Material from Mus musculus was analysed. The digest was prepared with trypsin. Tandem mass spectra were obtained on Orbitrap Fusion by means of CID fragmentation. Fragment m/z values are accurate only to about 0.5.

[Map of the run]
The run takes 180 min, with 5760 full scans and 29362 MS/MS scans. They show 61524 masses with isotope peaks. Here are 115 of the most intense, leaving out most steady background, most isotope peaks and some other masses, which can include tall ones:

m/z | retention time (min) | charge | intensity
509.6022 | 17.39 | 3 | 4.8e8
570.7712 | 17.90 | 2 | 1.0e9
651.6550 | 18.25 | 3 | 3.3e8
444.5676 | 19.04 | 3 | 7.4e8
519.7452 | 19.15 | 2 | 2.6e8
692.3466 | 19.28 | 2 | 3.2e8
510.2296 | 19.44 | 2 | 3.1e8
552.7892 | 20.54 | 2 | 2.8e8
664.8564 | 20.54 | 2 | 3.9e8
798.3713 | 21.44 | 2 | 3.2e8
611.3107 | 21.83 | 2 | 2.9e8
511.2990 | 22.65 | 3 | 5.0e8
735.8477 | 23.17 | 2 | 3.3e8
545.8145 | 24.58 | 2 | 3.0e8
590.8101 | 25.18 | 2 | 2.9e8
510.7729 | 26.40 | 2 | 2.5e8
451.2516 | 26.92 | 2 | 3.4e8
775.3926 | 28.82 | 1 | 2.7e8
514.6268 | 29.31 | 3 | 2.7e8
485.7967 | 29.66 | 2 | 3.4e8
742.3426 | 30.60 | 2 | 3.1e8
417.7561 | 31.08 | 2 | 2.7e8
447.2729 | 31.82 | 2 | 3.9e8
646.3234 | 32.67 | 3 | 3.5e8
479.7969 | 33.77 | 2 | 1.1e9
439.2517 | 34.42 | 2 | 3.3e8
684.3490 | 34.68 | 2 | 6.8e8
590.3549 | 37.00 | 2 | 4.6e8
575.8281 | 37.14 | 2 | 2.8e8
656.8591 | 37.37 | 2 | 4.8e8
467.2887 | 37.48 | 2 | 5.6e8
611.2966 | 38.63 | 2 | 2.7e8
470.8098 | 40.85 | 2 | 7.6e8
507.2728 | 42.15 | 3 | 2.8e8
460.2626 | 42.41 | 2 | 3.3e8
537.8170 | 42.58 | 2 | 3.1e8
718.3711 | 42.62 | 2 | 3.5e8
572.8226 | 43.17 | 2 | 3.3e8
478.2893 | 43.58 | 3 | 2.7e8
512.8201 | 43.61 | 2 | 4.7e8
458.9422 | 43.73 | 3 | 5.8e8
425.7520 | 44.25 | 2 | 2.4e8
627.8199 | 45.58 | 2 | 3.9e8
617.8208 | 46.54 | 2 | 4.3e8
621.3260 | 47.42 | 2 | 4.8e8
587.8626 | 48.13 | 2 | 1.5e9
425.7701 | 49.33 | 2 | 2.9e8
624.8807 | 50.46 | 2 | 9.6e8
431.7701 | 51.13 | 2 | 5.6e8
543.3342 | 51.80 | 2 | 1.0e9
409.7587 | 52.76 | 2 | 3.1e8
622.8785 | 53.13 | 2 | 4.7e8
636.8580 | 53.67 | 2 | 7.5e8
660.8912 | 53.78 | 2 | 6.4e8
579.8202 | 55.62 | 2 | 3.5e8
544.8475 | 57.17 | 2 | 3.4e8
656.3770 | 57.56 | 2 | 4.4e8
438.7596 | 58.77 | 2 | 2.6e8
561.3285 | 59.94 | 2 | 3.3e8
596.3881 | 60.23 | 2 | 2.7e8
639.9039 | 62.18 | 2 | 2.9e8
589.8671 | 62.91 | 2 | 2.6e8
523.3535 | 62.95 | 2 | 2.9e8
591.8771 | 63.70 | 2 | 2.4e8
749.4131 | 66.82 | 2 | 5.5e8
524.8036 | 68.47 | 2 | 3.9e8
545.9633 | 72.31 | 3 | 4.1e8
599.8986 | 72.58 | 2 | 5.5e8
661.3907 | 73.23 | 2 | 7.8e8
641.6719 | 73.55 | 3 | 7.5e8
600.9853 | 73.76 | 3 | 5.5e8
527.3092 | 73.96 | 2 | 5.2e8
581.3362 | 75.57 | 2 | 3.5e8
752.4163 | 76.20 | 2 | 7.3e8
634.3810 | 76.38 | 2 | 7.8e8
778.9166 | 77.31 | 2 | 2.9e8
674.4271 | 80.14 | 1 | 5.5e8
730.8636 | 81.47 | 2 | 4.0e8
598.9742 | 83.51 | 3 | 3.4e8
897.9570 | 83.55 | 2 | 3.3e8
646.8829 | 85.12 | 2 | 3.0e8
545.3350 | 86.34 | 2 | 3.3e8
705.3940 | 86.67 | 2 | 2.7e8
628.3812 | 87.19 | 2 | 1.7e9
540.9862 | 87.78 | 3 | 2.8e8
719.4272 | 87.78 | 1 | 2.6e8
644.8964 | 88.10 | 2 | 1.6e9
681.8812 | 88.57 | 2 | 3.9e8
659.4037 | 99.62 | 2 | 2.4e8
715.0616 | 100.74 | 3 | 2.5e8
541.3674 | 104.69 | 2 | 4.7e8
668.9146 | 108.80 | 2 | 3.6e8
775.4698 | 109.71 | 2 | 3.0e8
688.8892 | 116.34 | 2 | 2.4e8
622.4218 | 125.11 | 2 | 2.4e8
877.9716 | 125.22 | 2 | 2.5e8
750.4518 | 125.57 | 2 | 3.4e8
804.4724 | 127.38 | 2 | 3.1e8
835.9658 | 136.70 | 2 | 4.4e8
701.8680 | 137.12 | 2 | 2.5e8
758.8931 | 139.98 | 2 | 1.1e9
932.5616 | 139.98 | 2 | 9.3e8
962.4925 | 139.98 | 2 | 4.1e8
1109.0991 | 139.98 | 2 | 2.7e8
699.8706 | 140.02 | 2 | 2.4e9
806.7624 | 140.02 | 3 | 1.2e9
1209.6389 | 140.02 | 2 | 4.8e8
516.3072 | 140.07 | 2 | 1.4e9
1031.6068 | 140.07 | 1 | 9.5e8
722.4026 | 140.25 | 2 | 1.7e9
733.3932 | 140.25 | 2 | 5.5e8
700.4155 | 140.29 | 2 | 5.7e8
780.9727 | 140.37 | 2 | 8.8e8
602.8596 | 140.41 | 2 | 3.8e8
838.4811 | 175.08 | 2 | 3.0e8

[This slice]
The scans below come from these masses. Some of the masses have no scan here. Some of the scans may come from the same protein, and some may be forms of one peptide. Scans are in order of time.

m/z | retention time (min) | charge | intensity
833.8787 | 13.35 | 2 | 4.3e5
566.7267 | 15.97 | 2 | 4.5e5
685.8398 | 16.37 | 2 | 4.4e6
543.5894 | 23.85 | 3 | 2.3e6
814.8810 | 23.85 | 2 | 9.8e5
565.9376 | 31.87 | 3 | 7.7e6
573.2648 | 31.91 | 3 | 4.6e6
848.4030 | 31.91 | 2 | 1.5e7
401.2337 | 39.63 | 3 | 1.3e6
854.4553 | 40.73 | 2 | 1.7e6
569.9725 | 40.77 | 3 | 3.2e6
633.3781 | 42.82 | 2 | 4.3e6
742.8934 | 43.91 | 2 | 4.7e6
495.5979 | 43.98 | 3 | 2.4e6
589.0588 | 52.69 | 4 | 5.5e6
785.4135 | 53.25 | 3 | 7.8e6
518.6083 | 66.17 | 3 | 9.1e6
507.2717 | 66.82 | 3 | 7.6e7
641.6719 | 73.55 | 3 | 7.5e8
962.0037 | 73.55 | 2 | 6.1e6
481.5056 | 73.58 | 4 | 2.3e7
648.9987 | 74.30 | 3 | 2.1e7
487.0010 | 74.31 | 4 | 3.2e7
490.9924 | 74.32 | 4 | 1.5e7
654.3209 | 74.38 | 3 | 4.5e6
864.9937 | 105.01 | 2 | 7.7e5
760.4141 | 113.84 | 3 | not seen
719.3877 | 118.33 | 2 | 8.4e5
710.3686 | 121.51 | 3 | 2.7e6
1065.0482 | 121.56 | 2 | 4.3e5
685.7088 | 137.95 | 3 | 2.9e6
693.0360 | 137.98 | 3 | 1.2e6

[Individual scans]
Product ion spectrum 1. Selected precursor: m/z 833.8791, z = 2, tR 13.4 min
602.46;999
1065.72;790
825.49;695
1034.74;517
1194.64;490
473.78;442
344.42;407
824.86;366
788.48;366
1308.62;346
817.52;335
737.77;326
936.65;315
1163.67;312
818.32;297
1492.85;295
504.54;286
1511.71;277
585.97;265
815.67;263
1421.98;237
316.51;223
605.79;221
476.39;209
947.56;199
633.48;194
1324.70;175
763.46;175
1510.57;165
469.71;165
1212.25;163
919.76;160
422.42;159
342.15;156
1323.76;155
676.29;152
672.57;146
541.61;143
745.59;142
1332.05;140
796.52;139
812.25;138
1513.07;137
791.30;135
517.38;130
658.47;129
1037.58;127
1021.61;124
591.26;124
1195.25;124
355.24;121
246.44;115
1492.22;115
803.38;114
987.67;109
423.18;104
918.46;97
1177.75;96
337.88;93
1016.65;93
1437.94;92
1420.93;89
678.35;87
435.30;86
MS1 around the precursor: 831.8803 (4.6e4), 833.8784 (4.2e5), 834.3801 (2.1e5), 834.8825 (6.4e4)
Hits:
#1 [TMT6plex]-NC[Carbamidomethyl]ESDTEENIAR	firm, 99%
Source protein: Death-associated protein kinase 2 (Dapk2, Q8VDF3)
Ions assigned:
y2: 246.44
y5: 602.46
y8: 947.56
y9: 1034.74
y10: 1163.67
y11: 1323.76
b1: 344.42
b2: 504.54
b3: 633.48
b6: 936.65
b7: 1065.72
b8: 1194.64
b9: 1308.62
b10: 1421.98
b11: 1492.85
y7-NH3: 815.67
y9-H2O: 1016.65
b5-H2O: 817.52
b6-H2O: 918.46
b8-NH3: 1177.75
a1: 316.51
a2: 476.39
p-H2O 2+: 824.86

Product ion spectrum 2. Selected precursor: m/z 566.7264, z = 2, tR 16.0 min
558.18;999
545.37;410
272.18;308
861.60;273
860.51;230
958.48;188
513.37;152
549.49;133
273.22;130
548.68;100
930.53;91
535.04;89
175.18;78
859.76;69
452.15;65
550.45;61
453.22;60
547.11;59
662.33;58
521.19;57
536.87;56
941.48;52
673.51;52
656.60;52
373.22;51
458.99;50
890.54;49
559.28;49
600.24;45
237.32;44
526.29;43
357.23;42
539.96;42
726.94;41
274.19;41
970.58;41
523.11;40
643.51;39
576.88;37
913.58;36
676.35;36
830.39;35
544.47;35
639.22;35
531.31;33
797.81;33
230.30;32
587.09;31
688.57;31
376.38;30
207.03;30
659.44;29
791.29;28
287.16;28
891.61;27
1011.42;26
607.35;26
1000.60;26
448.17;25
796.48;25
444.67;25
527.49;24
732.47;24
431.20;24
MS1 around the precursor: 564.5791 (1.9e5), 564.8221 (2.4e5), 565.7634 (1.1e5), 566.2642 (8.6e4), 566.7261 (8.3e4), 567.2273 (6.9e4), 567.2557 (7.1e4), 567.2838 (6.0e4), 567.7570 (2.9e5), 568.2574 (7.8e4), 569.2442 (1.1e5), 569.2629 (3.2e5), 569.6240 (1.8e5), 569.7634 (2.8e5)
Hits: none found

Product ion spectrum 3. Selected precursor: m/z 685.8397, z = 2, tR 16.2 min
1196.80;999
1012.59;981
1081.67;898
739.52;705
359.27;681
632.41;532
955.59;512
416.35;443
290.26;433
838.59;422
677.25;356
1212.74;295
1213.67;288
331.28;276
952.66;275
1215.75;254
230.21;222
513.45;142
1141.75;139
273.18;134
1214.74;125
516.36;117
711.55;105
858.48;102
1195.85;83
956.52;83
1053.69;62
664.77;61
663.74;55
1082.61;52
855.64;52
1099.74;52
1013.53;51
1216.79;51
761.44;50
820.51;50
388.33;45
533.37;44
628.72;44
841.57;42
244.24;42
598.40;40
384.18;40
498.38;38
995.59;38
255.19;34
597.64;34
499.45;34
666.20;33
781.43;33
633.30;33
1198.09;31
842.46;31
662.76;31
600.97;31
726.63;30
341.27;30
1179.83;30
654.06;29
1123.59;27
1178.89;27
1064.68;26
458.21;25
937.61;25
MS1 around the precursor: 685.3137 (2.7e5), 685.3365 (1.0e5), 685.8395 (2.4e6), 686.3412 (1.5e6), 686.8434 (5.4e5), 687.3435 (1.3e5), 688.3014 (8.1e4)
Hits:
#1 [TMT6plex]-EGPPEVNEDR	firm, 99%
Source protein: Podocalyxin (Podxl, Q9R0M4)
Ions assigned:
y2: 290.26
y4: 533.37
y5: 632.41
y6: 761.44
y7: 858.48
y8: 955.59
y9: 1012.59
b1: 359.27
b2: 416.35
b3: 513.45
b5: 739.52
b6: 838.59
b7: 952.66
b8: 1081.67
b9: 1196.80
y2-NH3: 273.18
y4-NH3: 516.36
y7-NH3: 841.57
y8-H2O: 937.61
y9-NH3: 995.59
b6-H2O: 820.51
b8-NH3: 1064.68
a1: 331.28
a2: 388.33
a5: 711.55
a8: 1053.69
p-H2O 2+: 677.25
y5 isotope: 633.30
y8 isotope: 956.52
y9 isotope: 1013.53
b8 isotope: 1082.61

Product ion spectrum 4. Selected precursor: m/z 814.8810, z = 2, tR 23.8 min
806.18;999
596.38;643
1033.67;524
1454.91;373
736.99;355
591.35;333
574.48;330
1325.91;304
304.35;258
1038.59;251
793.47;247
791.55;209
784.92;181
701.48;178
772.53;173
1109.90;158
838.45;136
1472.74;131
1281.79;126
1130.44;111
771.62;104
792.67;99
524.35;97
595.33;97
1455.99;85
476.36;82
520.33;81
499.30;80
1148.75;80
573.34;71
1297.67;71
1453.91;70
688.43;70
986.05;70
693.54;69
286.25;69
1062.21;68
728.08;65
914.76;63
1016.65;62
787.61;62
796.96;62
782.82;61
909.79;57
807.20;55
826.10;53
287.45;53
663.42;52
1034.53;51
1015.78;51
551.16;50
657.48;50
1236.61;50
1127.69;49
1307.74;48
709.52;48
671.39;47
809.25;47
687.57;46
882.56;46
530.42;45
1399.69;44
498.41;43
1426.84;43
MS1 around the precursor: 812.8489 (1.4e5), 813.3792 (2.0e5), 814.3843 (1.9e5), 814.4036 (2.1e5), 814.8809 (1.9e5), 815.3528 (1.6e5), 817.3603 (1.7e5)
Hits:
#1 [TMT6plex]-TQDIEAEASEER with a sodium ion in place of a proton (+21.982 Da); the site is not settled	good, 90%
Source protein: Isoform 2 of Sarcalumenin (Srl, Q7TQ48-1)
Ions assigned:
y2: 304.35
y4: 520.33
y5: 591.35
y7: 791.55
y9: 1033.67
b3: 596.38
b4: 709.52
b5: 838.45
b6: 909.79
b7: 1038.59
b8: 1109.90
b10: 1325.91
b11: 1454.91
y2-H2O: 286.25
y5-H2O: 573.34
y5-NH3: 574.48
y9-H2O: 1015.78
y9-NH3: 1016.65
y11-NH3: 1281.79
b10-H2O: 1307.74
a11: 1426.84
p-H2O 2+: 806.18
y7 isotope: 792.67
y9 isotope: 1034.53
b11 isotope: 1455.99

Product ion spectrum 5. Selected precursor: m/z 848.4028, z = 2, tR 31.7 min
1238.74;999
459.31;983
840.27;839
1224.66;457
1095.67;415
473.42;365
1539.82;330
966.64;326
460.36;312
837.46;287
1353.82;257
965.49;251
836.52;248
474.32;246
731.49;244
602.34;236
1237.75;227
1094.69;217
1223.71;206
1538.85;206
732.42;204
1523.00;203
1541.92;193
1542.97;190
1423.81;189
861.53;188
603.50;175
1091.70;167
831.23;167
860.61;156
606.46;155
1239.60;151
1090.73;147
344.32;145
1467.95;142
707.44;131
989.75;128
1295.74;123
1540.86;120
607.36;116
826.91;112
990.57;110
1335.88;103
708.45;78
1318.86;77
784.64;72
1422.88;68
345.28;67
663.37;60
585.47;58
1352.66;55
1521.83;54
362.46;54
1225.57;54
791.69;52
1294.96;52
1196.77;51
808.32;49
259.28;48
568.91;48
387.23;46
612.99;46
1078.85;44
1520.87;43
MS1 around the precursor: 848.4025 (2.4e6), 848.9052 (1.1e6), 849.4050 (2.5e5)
Hits:
#1 [TMT6plex]-NDFTEEEEAQVR	firm, 99%
Source protein: S-phase kinase-associated protein 1 (Skp1, Q9WTX5)
Ions assigned:
y4: 473.42
y5: 602.34
y6: 731.49
y7: 860.61
y8: 989.75
y9: 1090.73
y10: 1237.75
y11: 1352.66
b1: 344.32
b2: 459.31
b3: 606.46
b4: 707.44
b5: 836.52
b6: 965.49
b7: 1094.69
b8: 1223.71
b10: 1422.88
b11: 1521.83
y5-NH3: 585.47
a5: 808.32
b2 isotope: 460.36
b4 isotope: 708.45

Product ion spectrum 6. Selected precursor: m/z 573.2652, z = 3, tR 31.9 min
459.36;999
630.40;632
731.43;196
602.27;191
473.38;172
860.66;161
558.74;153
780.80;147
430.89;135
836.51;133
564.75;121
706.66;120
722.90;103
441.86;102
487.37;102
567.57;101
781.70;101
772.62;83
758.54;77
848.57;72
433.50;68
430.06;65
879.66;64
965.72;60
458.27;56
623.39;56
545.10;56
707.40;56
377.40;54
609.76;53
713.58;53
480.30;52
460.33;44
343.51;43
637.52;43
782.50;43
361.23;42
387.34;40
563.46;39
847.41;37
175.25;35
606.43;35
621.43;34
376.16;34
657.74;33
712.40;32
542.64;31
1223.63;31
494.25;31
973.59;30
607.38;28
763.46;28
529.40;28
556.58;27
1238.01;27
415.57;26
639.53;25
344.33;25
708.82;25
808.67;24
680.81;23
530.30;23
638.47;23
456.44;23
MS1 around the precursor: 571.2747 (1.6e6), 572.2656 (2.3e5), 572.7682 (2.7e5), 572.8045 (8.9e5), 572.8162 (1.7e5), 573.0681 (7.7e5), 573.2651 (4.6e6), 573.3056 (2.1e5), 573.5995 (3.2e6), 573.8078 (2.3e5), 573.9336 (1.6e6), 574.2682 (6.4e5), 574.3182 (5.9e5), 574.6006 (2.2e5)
Against scan 5, the neutral mass is about 21.98 Da heavier. Recurring here: that scan's b2, b3, b4, y4, y5, y6 and y7.
Hits:
#1 [TMT6plex]-NDFTEEEEAQVR + a sodium ion in place of a proton (+21.982 Da) (site open)	good, 90%
Source protein: S-phase kinase-associated protein 1 (Skp1, Q9WTX5)
Ions assigned:
y1: 175.25
y4: 473.38
y5: 602.27
y6: 731.43
y7: 860.66
y7 2+: 430.89
y10 2+: 630.40
b2: 459.36
b3: 606.43
b4: 707.40
b6 2+: 494.25
b7 2+: 558.74
b8 2+: 623.39
b10 2+: 722.90
b11 2+: 772.62
y4-NH3: 456.44
b11-H2O 2+: 763.46
p-H2O 3+: 567.57
b2 isotope: 460.33

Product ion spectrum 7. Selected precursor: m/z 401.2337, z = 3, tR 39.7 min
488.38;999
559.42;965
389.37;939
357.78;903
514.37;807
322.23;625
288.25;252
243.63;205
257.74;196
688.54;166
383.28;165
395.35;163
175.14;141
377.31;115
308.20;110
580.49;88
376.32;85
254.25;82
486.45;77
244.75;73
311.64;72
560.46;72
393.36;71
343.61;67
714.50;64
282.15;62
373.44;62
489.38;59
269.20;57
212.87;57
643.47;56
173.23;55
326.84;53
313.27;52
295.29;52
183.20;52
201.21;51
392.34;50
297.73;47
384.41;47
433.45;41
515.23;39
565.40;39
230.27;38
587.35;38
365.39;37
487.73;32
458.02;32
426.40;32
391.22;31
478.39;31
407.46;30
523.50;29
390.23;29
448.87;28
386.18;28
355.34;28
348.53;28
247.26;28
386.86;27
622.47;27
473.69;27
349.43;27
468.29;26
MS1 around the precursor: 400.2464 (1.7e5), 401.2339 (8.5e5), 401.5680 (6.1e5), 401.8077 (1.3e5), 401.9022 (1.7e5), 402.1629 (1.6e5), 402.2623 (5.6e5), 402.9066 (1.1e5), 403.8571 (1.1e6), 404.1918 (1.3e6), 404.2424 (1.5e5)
Hits:
#1 [TMT6plex]-FHEAVTLR	firm, 99%
Source protein: Prostaglandin reductase-3 (Ptgr3, Q8BGC4)
Ions assigned:
y1: 175.14
y2: 288.25
y3: 389.37
y4: 488.38
y5: 559.42
y6: 688.54
b1: 377.31
b2 2+: 257.74
b3: 643.47
b3 2+: 322.23
b4: 714.50
b4 2+: 357.78
b2 or b7 2+: 514.37
p-H2O 3+: 395.35
y3 isotope: 390.23
y4 isotope: 489.38
y5 isotope: 560.46

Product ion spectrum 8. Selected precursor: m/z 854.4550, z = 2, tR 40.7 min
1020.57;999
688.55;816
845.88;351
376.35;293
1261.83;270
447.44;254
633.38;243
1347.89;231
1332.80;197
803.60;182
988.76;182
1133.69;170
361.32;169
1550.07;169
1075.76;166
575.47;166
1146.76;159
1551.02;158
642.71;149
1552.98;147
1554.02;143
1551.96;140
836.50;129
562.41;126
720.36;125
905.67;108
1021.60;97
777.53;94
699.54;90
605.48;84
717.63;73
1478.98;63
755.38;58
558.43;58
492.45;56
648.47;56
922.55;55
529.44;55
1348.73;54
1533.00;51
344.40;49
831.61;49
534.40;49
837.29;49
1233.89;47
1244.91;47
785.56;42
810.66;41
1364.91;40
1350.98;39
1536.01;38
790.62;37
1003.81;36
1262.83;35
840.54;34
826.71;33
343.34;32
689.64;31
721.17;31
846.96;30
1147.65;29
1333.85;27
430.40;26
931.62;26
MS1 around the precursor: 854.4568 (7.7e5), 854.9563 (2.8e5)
Hits:
#1 [TMT6plex]-NW[Dioxidation]ASGQDLQAK[TMT6plex]	good, 90%
Source protein: NADH dehydrogenase [ubiquinone] 1 alpha subcomplex subunit 7 (Ndufa7, Q9Z1P6)
Ions assigned:
y1: 376.35
y2: 447.44
y3: 575.47
y4: 688.55
y5: 803.60
y6: 931.62
y7: 988.76
y8: 1075.76
y9: 1146.76
y10: 1364.91
b1: 344.40
b2: 562.41
b3: 633.38
b4: 720.36
b5: 777.53
b6: 905.67
b7: 1020.57
b8: 1133.69
b9: 1261.83
b10: 1332.80
y2-NH3: 430.40
y3-NH3: 558.43
y5-H2O: 785.56
y8-H2O 2+: 529.44
y10-NH3: 1347.89
a2: 534.40
a3: 605.48
p-H2O 2+: 845.88
y4 isotope: 689.64
b4 isotope: 721.17
b7 isotope: 1021.60
y9 isotope: 1147.65
b9 isotope: 1262.83
b10 isotope: 1333.85
y10-NH3 isotope: 1348.73

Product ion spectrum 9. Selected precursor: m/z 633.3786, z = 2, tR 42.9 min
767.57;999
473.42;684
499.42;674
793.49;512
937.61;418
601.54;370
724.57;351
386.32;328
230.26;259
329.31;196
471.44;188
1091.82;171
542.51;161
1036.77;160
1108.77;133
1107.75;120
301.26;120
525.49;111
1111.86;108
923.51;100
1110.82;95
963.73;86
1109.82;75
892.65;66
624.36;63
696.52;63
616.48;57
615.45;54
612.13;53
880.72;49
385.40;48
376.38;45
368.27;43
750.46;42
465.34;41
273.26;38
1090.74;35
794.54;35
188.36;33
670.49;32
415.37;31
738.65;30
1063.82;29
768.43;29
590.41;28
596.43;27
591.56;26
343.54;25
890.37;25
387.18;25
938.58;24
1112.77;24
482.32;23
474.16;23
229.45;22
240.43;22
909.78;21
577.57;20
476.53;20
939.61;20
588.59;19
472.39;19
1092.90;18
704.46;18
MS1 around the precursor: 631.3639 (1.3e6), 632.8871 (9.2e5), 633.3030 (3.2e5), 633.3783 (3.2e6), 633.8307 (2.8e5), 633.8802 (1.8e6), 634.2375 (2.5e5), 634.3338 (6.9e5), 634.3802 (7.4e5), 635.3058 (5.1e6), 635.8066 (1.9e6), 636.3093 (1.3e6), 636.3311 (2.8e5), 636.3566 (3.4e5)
Hits:
#1 [TMT6plex]-VGLPQPAAQR	firm, 99%
Source protein: Serine/threonine-protein kinase SBK2 (Sbk2, P0C5K1)
Ions assigned:
y5: 542.51
y6: 670.49
y7: 767.57
y8: 880.72
y9: 937.61
b1: 329.31
b2: 386.32
b3: 499.42
b4: 596.43
b5: 724.57
b7: 892.65
b8: 963.73
b9: 1091.82
y7-NH3: 750.46
b2-H2O: 368.27
a1: 301.26
a3: 471.44
a5: 696.52
a9: 1063.82
b2 isotope: 387.18
y7 isotope: 768.43
y9 isotope: 938.58
b9 isotope: 1092.90

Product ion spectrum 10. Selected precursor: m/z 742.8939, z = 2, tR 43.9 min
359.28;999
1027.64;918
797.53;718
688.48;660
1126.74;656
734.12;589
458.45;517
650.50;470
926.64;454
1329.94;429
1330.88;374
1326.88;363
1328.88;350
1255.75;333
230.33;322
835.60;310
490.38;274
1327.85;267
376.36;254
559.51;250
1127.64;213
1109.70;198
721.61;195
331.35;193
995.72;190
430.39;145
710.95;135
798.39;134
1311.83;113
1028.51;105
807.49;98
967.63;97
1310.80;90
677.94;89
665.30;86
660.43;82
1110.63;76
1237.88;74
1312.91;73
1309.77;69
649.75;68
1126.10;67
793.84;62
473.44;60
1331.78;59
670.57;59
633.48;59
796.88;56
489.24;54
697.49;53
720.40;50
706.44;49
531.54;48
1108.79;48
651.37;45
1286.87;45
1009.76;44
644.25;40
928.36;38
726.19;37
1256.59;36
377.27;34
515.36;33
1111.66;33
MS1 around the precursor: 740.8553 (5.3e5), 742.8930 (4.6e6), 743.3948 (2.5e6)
Hits:
#1 [TMT6plex]-EVTEFC[Carbamidomethyl]NK[TMT6plex]	firm, 99%
Source protein: Prostaglandin E synthase 2 (Ptges2, Q8BWM0)
Ions assigned:
y1: 376.36
y2: 490.38
y3: 650.50
y4: 797.53
y5: 926.64
y6: 1027.64
y7: 1126.74
b1: 359.28
b2: 458.45
b3: 559.51
b4: 688.48
b5: 835.60
b6: 995.72
b7: 1109.70
y2-NH3: 473.44
y3-NH3: 633.48
y6-H2O: 1009.76
y7-H2O: 1108.79
b4-H2O: 670.57
a1: 331.35
a2: 430.39
a3: 531.54
a6: 967.63
p-H2O 2+: 734.12
y1 isotope: 377.27
y3 isotope: 651.37
y4 isotope: 798.39
y6 isotope: 1028.51
b7 isotope: 1110.63
y7 isotope: 1127.64

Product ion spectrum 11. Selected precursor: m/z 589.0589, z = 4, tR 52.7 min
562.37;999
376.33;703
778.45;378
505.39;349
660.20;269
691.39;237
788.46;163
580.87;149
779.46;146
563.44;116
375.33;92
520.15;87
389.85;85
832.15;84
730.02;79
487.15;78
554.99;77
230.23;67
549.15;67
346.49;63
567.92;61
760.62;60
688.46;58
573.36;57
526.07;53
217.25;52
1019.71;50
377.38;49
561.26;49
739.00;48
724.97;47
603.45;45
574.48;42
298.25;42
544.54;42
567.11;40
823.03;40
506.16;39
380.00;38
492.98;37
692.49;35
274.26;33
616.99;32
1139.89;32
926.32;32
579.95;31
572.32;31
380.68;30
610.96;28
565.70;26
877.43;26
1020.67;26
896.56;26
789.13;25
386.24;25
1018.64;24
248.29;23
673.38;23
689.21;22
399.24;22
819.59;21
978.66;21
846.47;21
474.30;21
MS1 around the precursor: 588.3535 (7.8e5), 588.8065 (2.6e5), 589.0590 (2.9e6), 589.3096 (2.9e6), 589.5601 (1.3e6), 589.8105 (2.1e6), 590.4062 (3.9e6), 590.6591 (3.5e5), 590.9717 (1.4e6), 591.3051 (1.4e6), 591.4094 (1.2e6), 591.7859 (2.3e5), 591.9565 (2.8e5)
Hits:
#1 [TMT6plex]-RAAETHFGFETVSEGEK[TMT6plex]	firm, 99%
Source protein: 2-methoxy-6-polyprenyl-1,4-benzoquinol methylase, mitochondrial (Coq5, Q9CXI0)
Ions assigned:
y1: 376.33
y2: 505.39
y3: 562.37
y4: 691.39
y5: 778.45
y5 2+: 389.85
y7: 978.66
b1: 386.24
b10 2+: 688.46
b11 2+: 739.00
b12 2+: 788.46
b13 2+: 832.15
b14 2+: 896.56
b16 3+: 660.20
y4-H2O: 673.38
y1 isotope: 377.38
y3 isotope: 563.44
y4 isotope: 692.49
y5 isotope: 779.46

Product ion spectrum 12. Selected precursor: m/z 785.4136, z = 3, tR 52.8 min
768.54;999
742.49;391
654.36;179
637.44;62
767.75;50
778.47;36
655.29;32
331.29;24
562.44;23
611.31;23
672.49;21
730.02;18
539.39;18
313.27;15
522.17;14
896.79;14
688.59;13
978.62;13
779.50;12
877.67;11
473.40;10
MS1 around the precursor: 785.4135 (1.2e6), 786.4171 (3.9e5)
Hits:
#1 [TMT6plex]-RAAETHFGFETVSEGEK[TMT6plex] with an M+1 precursor	fair, 80%
Source protein: 2-methoxy-6-polyprenyl-1,4-benzoquinol methylase, mitochondrial (Coq5, Q9CXI0), if the peptide is right
Ions assigned:
y3: 562.44
y5: 778.47
b16-H2O 3+: 654.36
y5 isotope: 779.50

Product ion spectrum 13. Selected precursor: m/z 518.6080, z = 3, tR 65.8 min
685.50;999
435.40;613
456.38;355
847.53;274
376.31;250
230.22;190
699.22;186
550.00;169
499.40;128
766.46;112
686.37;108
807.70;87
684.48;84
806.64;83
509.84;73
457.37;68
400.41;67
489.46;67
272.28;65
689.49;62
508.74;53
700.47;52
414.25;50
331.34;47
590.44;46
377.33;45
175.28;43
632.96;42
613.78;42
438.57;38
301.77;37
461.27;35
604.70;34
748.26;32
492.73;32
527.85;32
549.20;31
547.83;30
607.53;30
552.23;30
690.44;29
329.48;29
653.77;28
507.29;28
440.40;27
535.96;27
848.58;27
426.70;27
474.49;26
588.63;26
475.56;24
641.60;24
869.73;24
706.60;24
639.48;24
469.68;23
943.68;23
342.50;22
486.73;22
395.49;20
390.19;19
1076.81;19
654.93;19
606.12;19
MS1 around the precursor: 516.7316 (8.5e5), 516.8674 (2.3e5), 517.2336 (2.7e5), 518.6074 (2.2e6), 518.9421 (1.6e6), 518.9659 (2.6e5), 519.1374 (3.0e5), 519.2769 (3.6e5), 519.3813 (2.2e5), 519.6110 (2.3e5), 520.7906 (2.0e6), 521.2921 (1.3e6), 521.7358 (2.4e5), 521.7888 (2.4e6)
Hits:
#1 [TMT6plex]-VAVADYVEPSPR with a sodium ion in place of a proton (+21.982 Da); the site is not settled	good, 90%
Source protein: Thioredoxin reductase 2, mitochondrial (Txnrd2, Q9JLT4)
Ions assigned:
y1: 175.28
y2: 272.28
y4: 456.38
y7 2+: 435.40
y8 2+: 492.73
b2: 400.41
b3: 499.40
b5: 685.50
b7 2+: 474.49
b8 2+: 550.00
y4 isotope: 457.37
b5 isotope: 686.37

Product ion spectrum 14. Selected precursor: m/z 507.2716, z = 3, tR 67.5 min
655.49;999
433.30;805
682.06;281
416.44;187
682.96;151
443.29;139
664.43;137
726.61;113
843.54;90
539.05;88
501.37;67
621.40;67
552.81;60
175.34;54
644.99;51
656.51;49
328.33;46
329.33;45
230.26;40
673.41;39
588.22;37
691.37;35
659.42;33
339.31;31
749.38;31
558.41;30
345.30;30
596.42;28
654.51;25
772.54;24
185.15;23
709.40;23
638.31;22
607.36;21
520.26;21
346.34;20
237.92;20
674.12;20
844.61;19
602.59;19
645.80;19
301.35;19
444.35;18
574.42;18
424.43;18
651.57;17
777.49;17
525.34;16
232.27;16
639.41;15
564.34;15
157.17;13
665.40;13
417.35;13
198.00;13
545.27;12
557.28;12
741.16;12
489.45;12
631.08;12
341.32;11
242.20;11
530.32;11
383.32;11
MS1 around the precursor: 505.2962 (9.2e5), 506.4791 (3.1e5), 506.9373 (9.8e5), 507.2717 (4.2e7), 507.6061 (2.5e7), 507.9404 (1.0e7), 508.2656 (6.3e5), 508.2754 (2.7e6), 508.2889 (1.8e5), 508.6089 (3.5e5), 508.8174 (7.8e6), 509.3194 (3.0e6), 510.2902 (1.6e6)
Hits: unidentified

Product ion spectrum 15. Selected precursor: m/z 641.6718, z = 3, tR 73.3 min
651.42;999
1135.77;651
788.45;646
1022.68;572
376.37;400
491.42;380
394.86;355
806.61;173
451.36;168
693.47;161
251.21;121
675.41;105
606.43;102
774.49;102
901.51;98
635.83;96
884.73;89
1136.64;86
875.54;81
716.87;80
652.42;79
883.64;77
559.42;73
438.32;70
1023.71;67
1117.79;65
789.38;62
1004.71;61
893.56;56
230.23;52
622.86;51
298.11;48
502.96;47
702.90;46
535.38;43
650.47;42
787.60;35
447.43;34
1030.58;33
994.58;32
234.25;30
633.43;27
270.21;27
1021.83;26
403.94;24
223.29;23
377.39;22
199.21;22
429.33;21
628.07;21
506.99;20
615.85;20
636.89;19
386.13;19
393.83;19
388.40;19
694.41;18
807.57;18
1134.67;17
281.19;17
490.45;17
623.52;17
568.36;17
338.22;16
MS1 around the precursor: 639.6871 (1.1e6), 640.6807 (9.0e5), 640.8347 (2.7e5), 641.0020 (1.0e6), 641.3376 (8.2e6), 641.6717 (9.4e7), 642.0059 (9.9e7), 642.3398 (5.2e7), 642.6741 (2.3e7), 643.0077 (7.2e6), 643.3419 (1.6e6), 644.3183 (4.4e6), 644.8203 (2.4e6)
Hits:
#1 [TMT6plex]-GTFASLSELHC[Carbamidomethyl]DK[TMT6plex]	firm, 99%
Source protein: Hemoglobin subunit beta-1 (Hbb-b1, P02088) (or a close relative)
Ions assigned:
y1: 376.37
y2: 491.42
y3: 651.42
y4: 788.45
y5: 901.51
y5 2+: 451.36
y6: 1030.58
y8 2+: 615.85
b3: 535.38
b4: 606.43
b5: 693.47
b6: 806.61
b6 2+: 403.94
b7: 893.56
b7 2+: 447.43
b8: 1022.68
b9: 1135.77
b11 2+: 716.87
b12 2+: 774.49
y3-H2O: 633.43
y5-H2O: 883.64
y9-H2O 2+: 650.47
b5-H2O: 675.41
b7-H2O: 875.54
b7-H2O 2+: 438.32
b8-H2O: 1004.71
b8-H2O 2+: 502.96
b10-H2O 2+: 628.07
b6-H2O 2+ or y4 2+: 394.86
p-H2O 3+: 635.83
y1 isotope: 377.39
y3 isotope: 652.42
b5 isotope: 694.41
y4 isotope: 789.38
b6 isotope: 807.57
b8 isotope: 1023.71
b9 isotope: 1136.64

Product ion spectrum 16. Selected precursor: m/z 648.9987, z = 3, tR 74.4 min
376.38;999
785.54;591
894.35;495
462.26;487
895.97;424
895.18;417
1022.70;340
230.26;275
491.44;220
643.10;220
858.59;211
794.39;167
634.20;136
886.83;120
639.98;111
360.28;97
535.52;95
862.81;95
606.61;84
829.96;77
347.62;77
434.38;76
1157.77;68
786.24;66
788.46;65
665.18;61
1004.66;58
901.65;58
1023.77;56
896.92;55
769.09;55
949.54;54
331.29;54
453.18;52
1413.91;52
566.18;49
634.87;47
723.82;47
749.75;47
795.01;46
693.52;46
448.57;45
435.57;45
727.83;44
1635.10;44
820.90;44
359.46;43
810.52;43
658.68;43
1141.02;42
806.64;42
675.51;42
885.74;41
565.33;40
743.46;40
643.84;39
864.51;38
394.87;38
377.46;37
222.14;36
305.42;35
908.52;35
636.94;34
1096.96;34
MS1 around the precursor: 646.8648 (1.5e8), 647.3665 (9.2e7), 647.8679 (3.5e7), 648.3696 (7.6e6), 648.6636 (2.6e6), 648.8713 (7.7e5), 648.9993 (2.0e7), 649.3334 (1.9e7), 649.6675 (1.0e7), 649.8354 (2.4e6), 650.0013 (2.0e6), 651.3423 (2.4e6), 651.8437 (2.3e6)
Against scan 15, this peptide measures about 21.98 Da heavier. The peaks in common include that scan's b3, b4, b5, b6, y1, y2, y4 and y5. Moved by the same mass, divided by the ion's charge: that scan's b9 to 1157.77, b12 2+ to 785.54.
Hits:
#1 [TMT6plex]-GTFASLSELHC[Carbamidomethyl]DK[TMT6plex] plus a sodium ion in place of a proton (+21.982 Da), site not determined	good, 90%
Source protein: Hemoglobin subunit beta-1 (Hbb-b1, P02088) (or a close relative)
Ions assigned:
y1: 376.38
y2: 491.44
y4: 788.46
y5: 901.65
y12 2+: 829.96
b3: 535.52
b4: 606.61
b5: 693.52
b6: 806.64
b9: 1157.77
b12 2+: 785.54
y1-NH3: 359.46
b5-H2O: 675.51
a2: 360.28
p-H2O 3+: 643.10
y1 isotope: 377.46

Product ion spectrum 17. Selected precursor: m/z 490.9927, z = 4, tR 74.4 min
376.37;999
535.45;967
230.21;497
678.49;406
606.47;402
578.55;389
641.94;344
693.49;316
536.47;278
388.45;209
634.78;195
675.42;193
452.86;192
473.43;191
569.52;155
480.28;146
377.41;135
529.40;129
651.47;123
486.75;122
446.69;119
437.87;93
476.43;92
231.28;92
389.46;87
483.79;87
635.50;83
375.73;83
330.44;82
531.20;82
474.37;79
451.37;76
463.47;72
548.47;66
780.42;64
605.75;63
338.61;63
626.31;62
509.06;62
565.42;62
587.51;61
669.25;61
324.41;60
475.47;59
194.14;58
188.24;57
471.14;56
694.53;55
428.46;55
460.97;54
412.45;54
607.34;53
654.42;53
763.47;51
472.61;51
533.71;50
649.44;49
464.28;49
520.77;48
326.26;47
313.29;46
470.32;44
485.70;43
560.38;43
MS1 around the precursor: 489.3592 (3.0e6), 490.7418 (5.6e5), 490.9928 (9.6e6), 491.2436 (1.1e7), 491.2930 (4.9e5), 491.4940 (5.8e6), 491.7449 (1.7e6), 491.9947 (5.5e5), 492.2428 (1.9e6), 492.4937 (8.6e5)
Compared with scan 15, this peptide measures about 37.95 Da heavier. Shared peaks include that scan's b3, b4, b5, y1, y3 and y5 2+. Moved by the same mass, divided by the ion's charge: scan 15's y8 2+ to 634.78.
Hits:
#1 [TMT6plex]-GTFASLSELHC[Carbamidomethyl]DK[TMT6plex] with a calcium ion in place of two protons (+37.947 Da) (unlocalised)	good, 90%
Source protein: Hemoglobin subunit beta-1 (Hbb-b1, P02088) (or a close relative)
Ions assigned:
y1: 376.37
y3: 651.47
y5 2+: 451.37
y7 2+: 578.55
y8 2+: 634.78
y9 2+: 678.49
y9 3+: 452.86
y10 3+: 476.43
b2: 388.45
b3: 535.45
b4: 606.47
b5: 693.49
b8 2+: 531.20
b9 2+: 587.51
y2-H2O: 473.43
y7-H2O 2+: 569.52
b5-H2O: 675.42
p-H2O 4+: 486.75
y1 isotope: 377.41
b3 isotope: 536.47
b4 isotope: 607.34
b5 isotope: 694.53

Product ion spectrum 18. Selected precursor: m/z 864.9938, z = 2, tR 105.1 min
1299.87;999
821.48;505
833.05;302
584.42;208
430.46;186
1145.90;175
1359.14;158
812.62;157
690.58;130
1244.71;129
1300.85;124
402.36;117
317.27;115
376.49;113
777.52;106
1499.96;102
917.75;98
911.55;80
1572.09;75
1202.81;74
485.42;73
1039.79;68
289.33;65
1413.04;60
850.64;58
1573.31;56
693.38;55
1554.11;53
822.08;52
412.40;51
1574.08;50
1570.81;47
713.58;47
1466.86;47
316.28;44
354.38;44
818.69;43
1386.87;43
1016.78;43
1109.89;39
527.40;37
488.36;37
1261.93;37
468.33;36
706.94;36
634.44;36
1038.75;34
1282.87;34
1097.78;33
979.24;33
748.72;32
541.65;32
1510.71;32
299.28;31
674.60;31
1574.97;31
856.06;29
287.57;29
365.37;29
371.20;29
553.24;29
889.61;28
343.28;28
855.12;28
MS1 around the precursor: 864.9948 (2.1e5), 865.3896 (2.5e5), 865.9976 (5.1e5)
Hits:
#1 [TMT6plex]-SLPYQVVEVNPVR	firm, 99%
Source protein: Prostaglandin E synthase 2 (Ptges2, Q8BWM0)
Ions assigned:
y4: 485.42
y5: 584.42
y6: 713.58
y7: 812.62
y8: 911.55
y9: 1039.79
y10: 1202.81
y11: 1299.87
y12: 1413.04
b1: 317.27
b2: 430.46
b3: 527.40
b4: 690.58
b5: 818.69
b6: 917.75
b7: 1016.78
b8: 1145.90
b9: 1244.71
b10: 1359.14
y3-NH3: 354.38
y4-NH3: 468.33
y11-NH3: 1282.87
b2-H2O: 412.40
a1: 289.33
a2: 402.36
y11 isotope: 1300.85

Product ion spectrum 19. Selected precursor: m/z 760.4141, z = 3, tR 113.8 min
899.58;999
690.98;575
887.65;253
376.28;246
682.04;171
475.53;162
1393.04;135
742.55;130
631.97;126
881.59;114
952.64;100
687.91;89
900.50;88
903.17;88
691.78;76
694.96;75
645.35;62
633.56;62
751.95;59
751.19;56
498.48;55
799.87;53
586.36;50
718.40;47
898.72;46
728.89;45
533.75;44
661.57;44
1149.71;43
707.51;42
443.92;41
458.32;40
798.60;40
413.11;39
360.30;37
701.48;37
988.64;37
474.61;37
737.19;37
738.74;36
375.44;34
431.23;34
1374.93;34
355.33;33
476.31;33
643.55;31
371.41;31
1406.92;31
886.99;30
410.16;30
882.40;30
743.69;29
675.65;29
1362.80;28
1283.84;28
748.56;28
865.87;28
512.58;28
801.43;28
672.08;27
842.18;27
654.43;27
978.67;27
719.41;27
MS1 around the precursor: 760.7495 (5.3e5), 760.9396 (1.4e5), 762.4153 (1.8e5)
Hits:
#1 [TMT6plex]-DGPN[Deamidated]ALTPPPTTPEWVK[TMT6plex]	good, 90%
Source protein: Sodium/potassium-transporting ATPase subunit alpha-1 (Atp1a1, Q8VDN2) (or a close relative)
Ions assigned:
y1: 376.28
y2: 475.53
y3: 661.57
y5: 887.65
y6: 988.64
y9: 1283.84
y10 2+: 690.98
b6: 798.60
b7: 899.58
b12: 1393.04
b15 2+: 903.17
b16 2+: 952.64
y3-H2O: 643.55
y10-H2O 2+: 682.04
b7-H2O: 881.59
b8-H2O: 978.67
b12-H2O 2+: 687.91
b7-H2O isotope: 882.40
b7 isotope: 900.50

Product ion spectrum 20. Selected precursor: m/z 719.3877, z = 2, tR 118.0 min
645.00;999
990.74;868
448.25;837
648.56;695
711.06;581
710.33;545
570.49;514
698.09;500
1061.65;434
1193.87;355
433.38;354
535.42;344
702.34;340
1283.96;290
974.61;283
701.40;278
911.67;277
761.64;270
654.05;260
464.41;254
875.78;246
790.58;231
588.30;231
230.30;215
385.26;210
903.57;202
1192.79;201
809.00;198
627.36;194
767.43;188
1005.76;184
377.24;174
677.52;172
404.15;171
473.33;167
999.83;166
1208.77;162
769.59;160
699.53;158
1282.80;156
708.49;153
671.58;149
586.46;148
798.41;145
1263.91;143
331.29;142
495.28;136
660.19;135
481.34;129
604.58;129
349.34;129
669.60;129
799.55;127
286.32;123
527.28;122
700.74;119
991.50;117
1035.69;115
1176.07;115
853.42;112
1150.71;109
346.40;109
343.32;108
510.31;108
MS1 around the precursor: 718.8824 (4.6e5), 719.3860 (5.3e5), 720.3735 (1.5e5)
Hits:
#1 [TMT6plex]-FSALLNDC[Carbamidomethyl]IR	firm, 99%
Source protein: Protein Niban 1 (Niban1, Q3UW53)
Ions assigned:
y3: 448.25
y5: 677.52
y6: 790.58
y7: 903.57
y8: 974.61
y9: 1061.65
b1: 377.24
b2: 464.41
b3: 535.42
b4: 648.56
b5: 761.64
b6: 875.78
b7: 990.74
b8: 1150.71
b9: 1263.91
a1: 349.34
p-H2O 2+: 710.33

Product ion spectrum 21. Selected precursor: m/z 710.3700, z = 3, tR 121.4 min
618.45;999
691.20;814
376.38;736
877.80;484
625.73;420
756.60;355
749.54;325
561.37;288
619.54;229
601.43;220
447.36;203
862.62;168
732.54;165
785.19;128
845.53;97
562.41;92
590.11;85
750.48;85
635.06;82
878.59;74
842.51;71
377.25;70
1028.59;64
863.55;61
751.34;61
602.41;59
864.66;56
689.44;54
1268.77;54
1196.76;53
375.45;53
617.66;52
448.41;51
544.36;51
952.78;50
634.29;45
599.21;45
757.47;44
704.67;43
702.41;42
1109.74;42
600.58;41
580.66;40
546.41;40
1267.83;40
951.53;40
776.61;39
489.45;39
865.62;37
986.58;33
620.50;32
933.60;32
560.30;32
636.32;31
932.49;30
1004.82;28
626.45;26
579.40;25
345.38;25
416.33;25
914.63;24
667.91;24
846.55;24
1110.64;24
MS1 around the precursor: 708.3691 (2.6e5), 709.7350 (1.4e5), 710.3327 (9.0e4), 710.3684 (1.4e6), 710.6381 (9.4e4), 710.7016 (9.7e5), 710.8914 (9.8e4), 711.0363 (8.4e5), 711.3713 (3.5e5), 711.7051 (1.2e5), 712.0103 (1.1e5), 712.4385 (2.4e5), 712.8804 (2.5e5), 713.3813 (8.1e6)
Hits:
#1 [TMT6plex]-DSFGDLSSASAIMGNAK[TMT6plex]	firm, 99%
Source protein: Hemoglobin subunit beta-1 (Hbb-b1, P02088) (or a close relative)
Ions assigned:
y1: 376.38
y2: 447.36
y3: 561.37
y4: 618.45
y5: 749.54
y6: 862.62
b1: 345.38
b3: 579.40
b4: 636.32
b7: 951.53
b9: 1109.74
b10: 1196.76
b11: 1267.83
b12 2+: 691.20
b13 2+: 756.60
b14 2+: 785.19
b16 2+: 877.80
y3-NH3: 544.36
y4-NH3: 601.43
y5-NH3: 732.54
y6-NH3: 845.53
b11-H2O 2+: 625.73
y10 2+ or b10-H2O 2+: 590.11
y1 isotope: 377.25
y2 isotope: 448.41
y3 isotope: 562.41
y4-NH3 isotope: 602.41
y4 isotope: 619.54
y5 isotope: 750.48
y6 isotope: 863.55
b9 isotope: 1110.64

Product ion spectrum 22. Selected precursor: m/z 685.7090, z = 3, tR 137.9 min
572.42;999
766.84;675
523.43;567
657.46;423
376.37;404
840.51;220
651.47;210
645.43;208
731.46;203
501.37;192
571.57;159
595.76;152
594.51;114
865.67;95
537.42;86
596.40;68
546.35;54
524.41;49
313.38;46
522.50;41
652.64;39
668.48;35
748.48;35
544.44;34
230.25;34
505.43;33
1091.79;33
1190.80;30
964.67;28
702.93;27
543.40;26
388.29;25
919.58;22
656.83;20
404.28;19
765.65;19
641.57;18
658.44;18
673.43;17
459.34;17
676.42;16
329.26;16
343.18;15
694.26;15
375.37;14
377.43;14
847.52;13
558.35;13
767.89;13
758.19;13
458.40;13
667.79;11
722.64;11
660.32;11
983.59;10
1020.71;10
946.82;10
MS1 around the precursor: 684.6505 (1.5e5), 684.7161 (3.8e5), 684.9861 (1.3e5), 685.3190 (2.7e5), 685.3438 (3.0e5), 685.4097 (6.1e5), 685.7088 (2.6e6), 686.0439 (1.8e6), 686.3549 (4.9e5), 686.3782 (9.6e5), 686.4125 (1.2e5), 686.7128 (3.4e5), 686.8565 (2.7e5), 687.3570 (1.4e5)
Hits:
#1 [TMT6plex]-SAPDFTATAVVDGAFK[TMT6plex]	firm, 99%
Source protein: Peroxiredoxin-2 (Prdx2, Q61171)
Ions assigned:
y1: 376.37
y2: 523.43
y3: 594.51
y4: 651.47
y6: 865.67
y7: 964.67
b2: 388.29
b7: 919.58
b9: 1091.79
b9 2+: 546.35
b11 2+: 645.43
b12 2+: 702.93
b13 2+: 731.46
b14 2+: 766.84
b15 2+: 840.51
y2-H2O: 505.43
y5-H2O: 748.48
b9-H2O 2+: 537.42
a4: 572.42
b10 2+ or y10-H2O 2+: 595.76
y1 isotope: 377.43
y2 isotope: 524.41
y4 isotope: 652.64

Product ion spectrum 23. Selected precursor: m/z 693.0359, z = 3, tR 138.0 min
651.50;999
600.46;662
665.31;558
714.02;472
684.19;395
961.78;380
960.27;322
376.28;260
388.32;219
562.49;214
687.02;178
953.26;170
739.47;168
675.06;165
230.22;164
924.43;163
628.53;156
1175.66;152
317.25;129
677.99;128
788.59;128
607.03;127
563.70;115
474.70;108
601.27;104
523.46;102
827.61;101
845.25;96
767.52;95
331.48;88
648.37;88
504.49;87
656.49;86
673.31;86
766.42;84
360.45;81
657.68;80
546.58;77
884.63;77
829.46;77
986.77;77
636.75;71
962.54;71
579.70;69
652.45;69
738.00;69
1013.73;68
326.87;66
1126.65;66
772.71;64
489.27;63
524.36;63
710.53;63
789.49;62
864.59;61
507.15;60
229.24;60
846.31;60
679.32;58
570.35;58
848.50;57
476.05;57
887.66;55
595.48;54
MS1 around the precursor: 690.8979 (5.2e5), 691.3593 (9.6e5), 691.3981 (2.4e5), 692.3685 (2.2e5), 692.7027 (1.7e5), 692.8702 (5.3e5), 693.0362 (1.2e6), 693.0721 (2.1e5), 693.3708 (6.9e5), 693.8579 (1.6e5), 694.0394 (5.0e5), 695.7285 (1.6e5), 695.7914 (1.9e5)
Relative to scan 22, this peptide measures about 21.98 Da heavier. The peaks in common include that scan's b2, b9 2+, y1, y2 and y4. Moved by the same mass, divided by the ion's charge: that scan's b12 2+ to 714.02, y6 to 887.66.
Hits:
#1 [TMT6plex]-SAPDFTATAVVDGAFK[TMT6plex] with a sodium ion in place of a proton (+21.982 Da); the site is not settled	good, 90%
Source protein: Peroxiredoxin-2 (Prdx2, Q61171)
Ions assigned:
y1: 376.28
y2: 523.46
y4: 651.50
y6: 887.66
y12 2+: 739.47
b1: 317.25
b2: 388.32
b4: 600.46
b6: 848.50
b9 2+: 546.58
b12 2+: 714.02
y5 or y13-NH3 2+: 788.59
b4 isotope: 601.27
y4 isotope: 652.45

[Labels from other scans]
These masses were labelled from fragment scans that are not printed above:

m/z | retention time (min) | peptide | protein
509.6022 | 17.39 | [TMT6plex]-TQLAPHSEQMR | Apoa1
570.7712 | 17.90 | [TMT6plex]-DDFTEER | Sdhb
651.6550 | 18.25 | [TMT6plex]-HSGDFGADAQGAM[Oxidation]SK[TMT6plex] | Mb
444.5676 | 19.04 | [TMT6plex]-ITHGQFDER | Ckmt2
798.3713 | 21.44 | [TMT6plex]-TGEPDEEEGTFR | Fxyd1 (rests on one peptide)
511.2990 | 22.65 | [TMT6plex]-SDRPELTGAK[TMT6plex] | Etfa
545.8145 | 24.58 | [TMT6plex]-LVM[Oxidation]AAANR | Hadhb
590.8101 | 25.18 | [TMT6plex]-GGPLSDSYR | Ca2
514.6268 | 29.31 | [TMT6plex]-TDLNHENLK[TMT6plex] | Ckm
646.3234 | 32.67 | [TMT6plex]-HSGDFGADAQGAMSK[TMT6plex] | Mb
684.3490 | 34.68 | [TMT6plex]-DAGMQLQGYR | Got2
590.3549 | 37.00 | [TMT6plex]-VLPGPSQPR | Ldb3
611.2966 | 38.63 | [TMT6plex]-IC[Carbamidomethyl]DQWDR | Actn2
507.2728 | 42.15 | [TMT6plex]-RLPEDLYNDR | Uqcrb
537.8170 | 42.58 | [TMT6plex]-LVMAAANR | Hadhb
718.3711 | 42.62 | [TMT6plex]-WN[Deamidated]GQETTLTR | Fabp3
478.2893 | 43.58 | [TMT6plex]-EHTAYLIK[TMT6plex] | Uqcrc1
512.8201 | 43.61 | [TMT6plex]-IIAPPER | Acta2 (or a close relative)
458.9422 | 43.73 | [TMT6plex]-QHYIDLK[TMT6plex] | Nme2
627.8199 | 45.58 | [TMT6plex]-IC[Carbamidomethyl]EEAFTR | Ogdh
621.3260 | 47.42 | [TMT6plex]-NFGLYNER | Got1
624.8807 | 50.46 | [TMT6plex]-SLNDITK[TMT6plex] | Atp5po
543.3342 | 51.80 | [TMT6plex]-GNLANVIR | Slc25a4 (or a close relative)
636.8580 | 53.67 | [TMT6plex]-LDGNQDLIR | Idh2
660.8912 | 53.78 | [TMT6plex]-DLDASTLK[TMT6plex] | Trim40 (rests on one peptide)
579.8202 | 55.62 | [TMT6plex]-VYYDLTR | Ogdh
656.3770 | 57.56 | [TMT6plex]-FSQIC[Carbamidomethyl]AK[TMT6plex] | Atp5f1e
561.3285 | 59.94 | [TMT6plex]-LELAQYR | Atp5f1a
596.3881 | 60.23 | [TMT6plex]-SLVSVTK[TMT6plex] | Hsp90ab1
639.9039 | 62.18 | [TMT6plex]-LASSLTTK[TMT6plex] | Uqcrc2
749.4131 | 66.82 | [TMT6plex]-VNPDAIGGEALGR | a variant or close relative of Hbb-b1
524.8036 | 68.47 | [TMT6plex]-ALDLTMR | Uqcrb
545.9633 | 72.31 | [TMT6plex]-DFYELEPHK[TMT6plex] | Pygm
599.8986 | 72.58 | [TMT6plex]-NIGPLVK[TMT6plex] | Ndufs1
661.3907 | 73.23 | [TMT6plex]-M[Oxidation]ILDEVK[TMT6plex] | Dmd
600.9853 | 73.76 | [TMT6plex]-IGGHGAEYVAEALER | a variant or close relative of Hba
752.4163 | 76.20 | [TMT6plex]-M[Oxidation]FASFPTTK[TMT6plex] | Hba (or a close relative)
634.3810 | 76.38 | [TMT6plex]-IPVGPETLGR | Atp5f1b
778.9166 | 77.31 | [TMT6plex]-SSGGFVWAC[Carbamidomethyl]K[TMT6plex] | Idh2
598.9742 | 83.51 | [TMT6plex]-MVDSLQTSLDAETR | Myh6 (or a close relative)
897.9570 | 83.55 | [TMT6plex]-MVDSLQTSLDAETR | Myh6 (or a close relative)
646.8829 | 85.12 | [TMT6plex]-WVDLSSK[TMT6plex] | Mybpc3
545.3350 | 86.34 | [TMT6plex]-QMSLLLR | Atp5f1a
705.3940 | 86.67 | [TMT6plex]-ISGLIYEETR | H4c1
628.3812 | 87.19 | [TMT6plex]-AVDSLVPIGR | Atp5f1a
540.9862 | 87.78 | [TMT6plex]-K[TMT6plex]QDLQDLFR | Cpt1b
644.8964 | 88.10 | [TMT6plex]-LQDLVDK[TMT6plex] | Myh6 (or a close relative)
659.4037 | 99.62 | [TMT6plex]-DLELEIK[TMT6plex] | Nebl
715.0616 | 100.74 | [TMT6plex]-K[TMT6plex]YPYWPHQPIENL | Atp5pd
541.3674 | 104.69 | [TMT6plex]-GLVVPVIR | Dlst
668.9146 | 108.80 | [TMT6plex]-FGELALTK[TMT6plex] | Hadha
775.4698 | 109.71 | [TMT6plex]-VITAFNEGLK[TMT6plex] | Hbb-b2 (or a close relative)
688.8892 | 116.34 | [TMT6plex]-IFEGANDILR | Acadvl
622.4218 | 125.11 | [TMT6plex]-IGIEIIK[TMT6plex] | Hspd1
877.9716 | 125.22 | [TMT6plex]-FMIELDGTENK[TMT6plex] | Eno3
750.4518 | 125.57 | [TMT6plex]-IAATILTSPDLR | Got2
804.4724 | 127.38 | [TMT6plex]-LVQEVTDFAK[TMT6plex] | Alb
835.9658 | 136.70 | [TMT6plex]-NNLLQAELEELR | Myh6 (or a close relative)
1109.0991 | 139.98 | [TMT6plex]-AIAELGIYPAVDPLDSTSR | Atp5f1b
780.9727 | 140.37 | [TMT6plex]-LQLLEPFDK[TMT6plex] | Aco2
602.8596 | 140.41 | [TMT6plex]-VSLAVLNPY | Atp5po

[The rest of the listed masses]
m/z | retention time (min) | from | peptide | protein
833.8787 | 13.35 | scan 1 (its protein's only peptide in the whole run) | [TMT6plex]-NC[Carbamidomethyl]ESDTEENIAR | Dapk2 (rests on one peptide)
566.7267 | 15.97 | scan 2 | unknown | -
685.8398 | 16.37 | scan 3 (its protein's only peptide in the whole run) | [TMT6plex]-EGPPEVNEDR | Podxl (rests on one peptide)
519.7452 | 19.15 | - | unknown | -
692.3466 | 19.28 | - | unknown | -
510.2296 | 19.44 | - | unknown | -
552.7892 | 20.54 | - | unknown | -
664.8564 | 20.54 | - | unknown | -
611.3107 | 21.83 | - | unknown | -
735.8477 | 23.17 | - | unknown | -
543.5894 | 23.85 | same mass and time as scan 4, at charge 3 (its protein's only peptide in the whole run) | [TMT6plex]-TQDIEAEASEER plus a sodium ion in place of a proton (+21.982 Da), site not determined | Srl (rests on one peptide)
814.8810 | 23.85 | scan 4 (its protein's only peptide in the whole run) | [TMT6plex]-TQDIEAEASEER with a sodium ion in place of a proton (+21.982 Da); the site is not settled | Srl (rests on one peptide)
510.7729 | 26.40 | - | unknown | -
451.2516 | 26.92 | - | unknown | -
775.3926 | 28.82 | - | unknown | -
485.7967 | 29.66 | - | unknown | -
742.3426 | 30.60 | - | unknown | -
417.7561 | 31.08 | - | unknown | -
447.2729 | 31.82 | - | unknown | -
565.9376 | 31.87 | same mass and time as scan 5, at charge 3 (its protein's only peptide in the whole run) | [TMT6plex]-NDFTEEEEAQVR | Skp1 (rests on one peptide)
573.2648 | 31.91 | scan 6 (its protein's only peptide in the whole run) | [TMT6plex]-NDFTEEEEAQVR with a sodium ion in place of a proton (+21.982 Da); the site is not settled | Skp1 (rests on one peptide)
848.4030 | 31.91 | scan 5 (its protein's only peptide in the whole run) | [TMT6plex]-NDFTEEEEAQVR | Skp1 (rests on one peptide)
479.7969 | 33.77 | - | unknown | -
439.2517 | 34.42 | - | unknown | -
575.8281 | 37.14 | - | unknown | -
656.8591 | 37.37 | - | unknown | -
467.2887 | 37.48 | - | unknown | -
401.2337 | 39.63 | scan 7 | [TMT6plex]-FHEAVTLR | Ptgr3
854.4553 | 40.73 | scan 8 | [TMT6plex]-NW[Dioxidation]ASGQDLQAK[TMT6plex] | Ndufa7
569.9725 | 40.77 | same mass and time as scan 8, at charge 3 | [TMT6plex]-NW[Dioxidation]ASGQDLQAK[TMT6plex] | Ndufa7
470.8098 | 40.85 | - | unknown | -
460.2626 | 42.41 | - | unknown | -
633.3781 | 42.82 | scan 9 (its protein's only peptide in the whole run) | [TMT6plex]-VGLPQPAAQR | Sbk2 (rests on one peptide)
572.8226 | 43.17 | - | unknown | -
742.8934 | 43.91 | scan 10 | [TMT6plex]-EVTEFC[Carbamidomethyl]NK[TMT6plex] | Ptges2
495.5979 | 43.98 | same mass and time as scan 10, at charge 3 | [TMT6plex]-EVTEFC[Carbamidomethyl]NK[TMT6plex] | Ptges2
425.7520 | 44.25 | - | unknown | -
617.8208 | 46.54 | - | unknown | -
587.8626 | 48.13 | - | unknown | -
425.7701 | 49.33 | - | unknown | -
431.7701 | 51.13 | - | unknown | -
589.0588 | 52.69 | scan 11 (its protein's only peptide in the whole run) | [TMT6plex]-RAAETHFGFETVSEGEK[TMT6plex] | Coq5 (rests on one peptide)
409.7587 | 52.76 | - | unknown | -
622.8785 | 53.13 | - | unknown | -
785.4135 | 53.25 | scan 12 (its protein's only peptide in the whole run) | [TMT6plex]-RAAETHFGFETVSEGEK[TMT6plex] with an M+1 precursor (uncertain) | Coq5, if the peptide is right (rests on one peptide)
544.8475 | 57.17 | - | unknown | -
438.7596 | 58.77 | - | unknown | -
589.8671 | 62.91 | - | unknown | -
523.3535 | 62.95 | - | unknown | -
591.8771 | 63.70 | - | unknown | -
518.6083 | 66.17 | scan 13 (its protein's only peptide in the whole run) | [TMT6plex]-VAVADYVEPSPR + a sodium ion in place of a proton (+21.982 Da) (site open) | Txnrd2 (rests on one peptide)
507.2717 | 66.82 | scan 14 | unknown | -
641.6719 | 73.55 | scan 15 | [TMT6plex]-GTFASLSELHC[Carbamidomethyl]DK[TMT6plex] | Hbb-b1 (or a close relative)
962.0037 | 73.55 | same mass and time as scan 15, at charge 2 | [TMT6plex]-GTFASLSELHC[Carbamidomethyl]DK[TMT6plex] | Hbb-b1 (or a close relative)
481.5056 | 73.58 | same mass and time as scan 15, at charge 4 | [TMT6plex]-GTFASLSELHC[Carbamidomethyl]DK[TMT6plex] | Hbb-b1 (or a close relative)
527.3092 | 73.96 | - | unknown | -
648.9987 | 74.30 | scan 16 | [TMT6plex]-GTFASLSELHC[Carbamidomethyl]DK[TMT6plex] and a sodium ion in place of a proton (+21.982 Da), position not fixed by the fragments | Hbb-b1 (or a close relative)
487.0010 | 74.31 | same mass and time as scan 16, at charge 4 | [TMT6plex]-GTFASLSELHC[Carbamidomethyl]DK[TMT6plex] and a sodium ion in place of a proton (+21.982 Da), position not fixed by the fragments | Hbb-b1 (or a close relative)
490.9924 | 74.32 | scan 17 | [TMT6plex]-GTFASLSELHC[Carbamidomethyl]DK[TMT6plex] with a calcium ion in place of two protons (+37.947 Da) (unlocalised) | Hbb-b1 (or a close relative)
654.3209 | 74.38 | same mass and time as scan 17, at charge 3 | [TMT6plex]-GTFASLSELHC[Carbamidomethyl]DK[TMT6plex] and a calcium ion in place of two protons (+37.947 Da), position not fixed by the fragments | Hbb-b1 (or a close relative)
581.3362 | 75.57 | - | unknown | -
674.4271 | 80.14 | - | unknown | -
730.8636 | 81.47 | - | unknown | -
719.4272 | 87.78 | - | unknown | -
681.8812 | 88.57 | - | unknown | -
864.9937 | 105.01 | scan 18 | [TMT6plex]-SLPYQVVEVNPVR | Ptges2
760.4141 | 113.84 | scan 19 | [TMT6plex]-DGPN[Deamidated]ALTPPPTTPEWVK[TMT6plex] | Atp1a1 (or a close relative)
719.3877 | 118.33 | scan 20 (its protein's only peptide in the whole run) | [TMT6plex]-FSALLNDC[Carbamidomethyl]IR | Niban1 (rests on one peptide)
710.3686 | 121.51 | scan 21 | [TMT6plex]-DSFGDLSSASAIMGNAK[TMT6plex] | Hbb-b1 (or a close relative)
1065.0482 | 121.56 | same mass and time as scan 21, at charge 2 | [TMT6plex]-DSFGDLSSASAIMGNAK[TMT6plex] | Hbb-b1 (or a close relative)
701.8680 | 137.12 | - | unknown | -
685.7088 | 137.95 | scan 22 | [TMT6plex]-SAPDFTATAVVDGAFK[TMT6plex] | Prdx2
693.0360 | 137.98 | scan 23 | [TMT6plex]-SAPDFTATAVVDGAFK[TMT6plex] with a sodium ion in place of a proton (+21.982 Da); the site is not settled | Prdx2
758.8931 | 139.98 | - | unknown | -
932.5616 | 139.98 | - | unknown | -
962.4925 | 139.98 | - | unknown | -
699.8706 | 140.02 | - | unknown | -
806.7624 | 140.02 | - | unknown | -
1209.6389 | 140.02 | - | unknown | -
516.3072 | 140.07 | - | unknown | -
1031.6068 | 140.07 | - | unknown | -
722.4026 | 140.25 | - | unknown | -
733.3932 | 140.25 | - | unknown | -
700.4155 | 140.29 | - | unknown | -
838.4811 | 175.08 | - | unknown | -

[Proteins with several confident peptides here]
- Scans 10 and 18: 2 peptides of Prostaglandin E synthase 2 (Ptges2, Q8BWM0). These scans cover residues 123-135 and 200-207 of its 384 residues.
- Scans 15, 16, 17 and 21: 2 peptides of Hemoglobin subunit beta-1 (Hbb-b1, P02088). These scans cover residues 44-60 and 84-96 of its 147 residues. 1 of the peptides could also come from a close relative.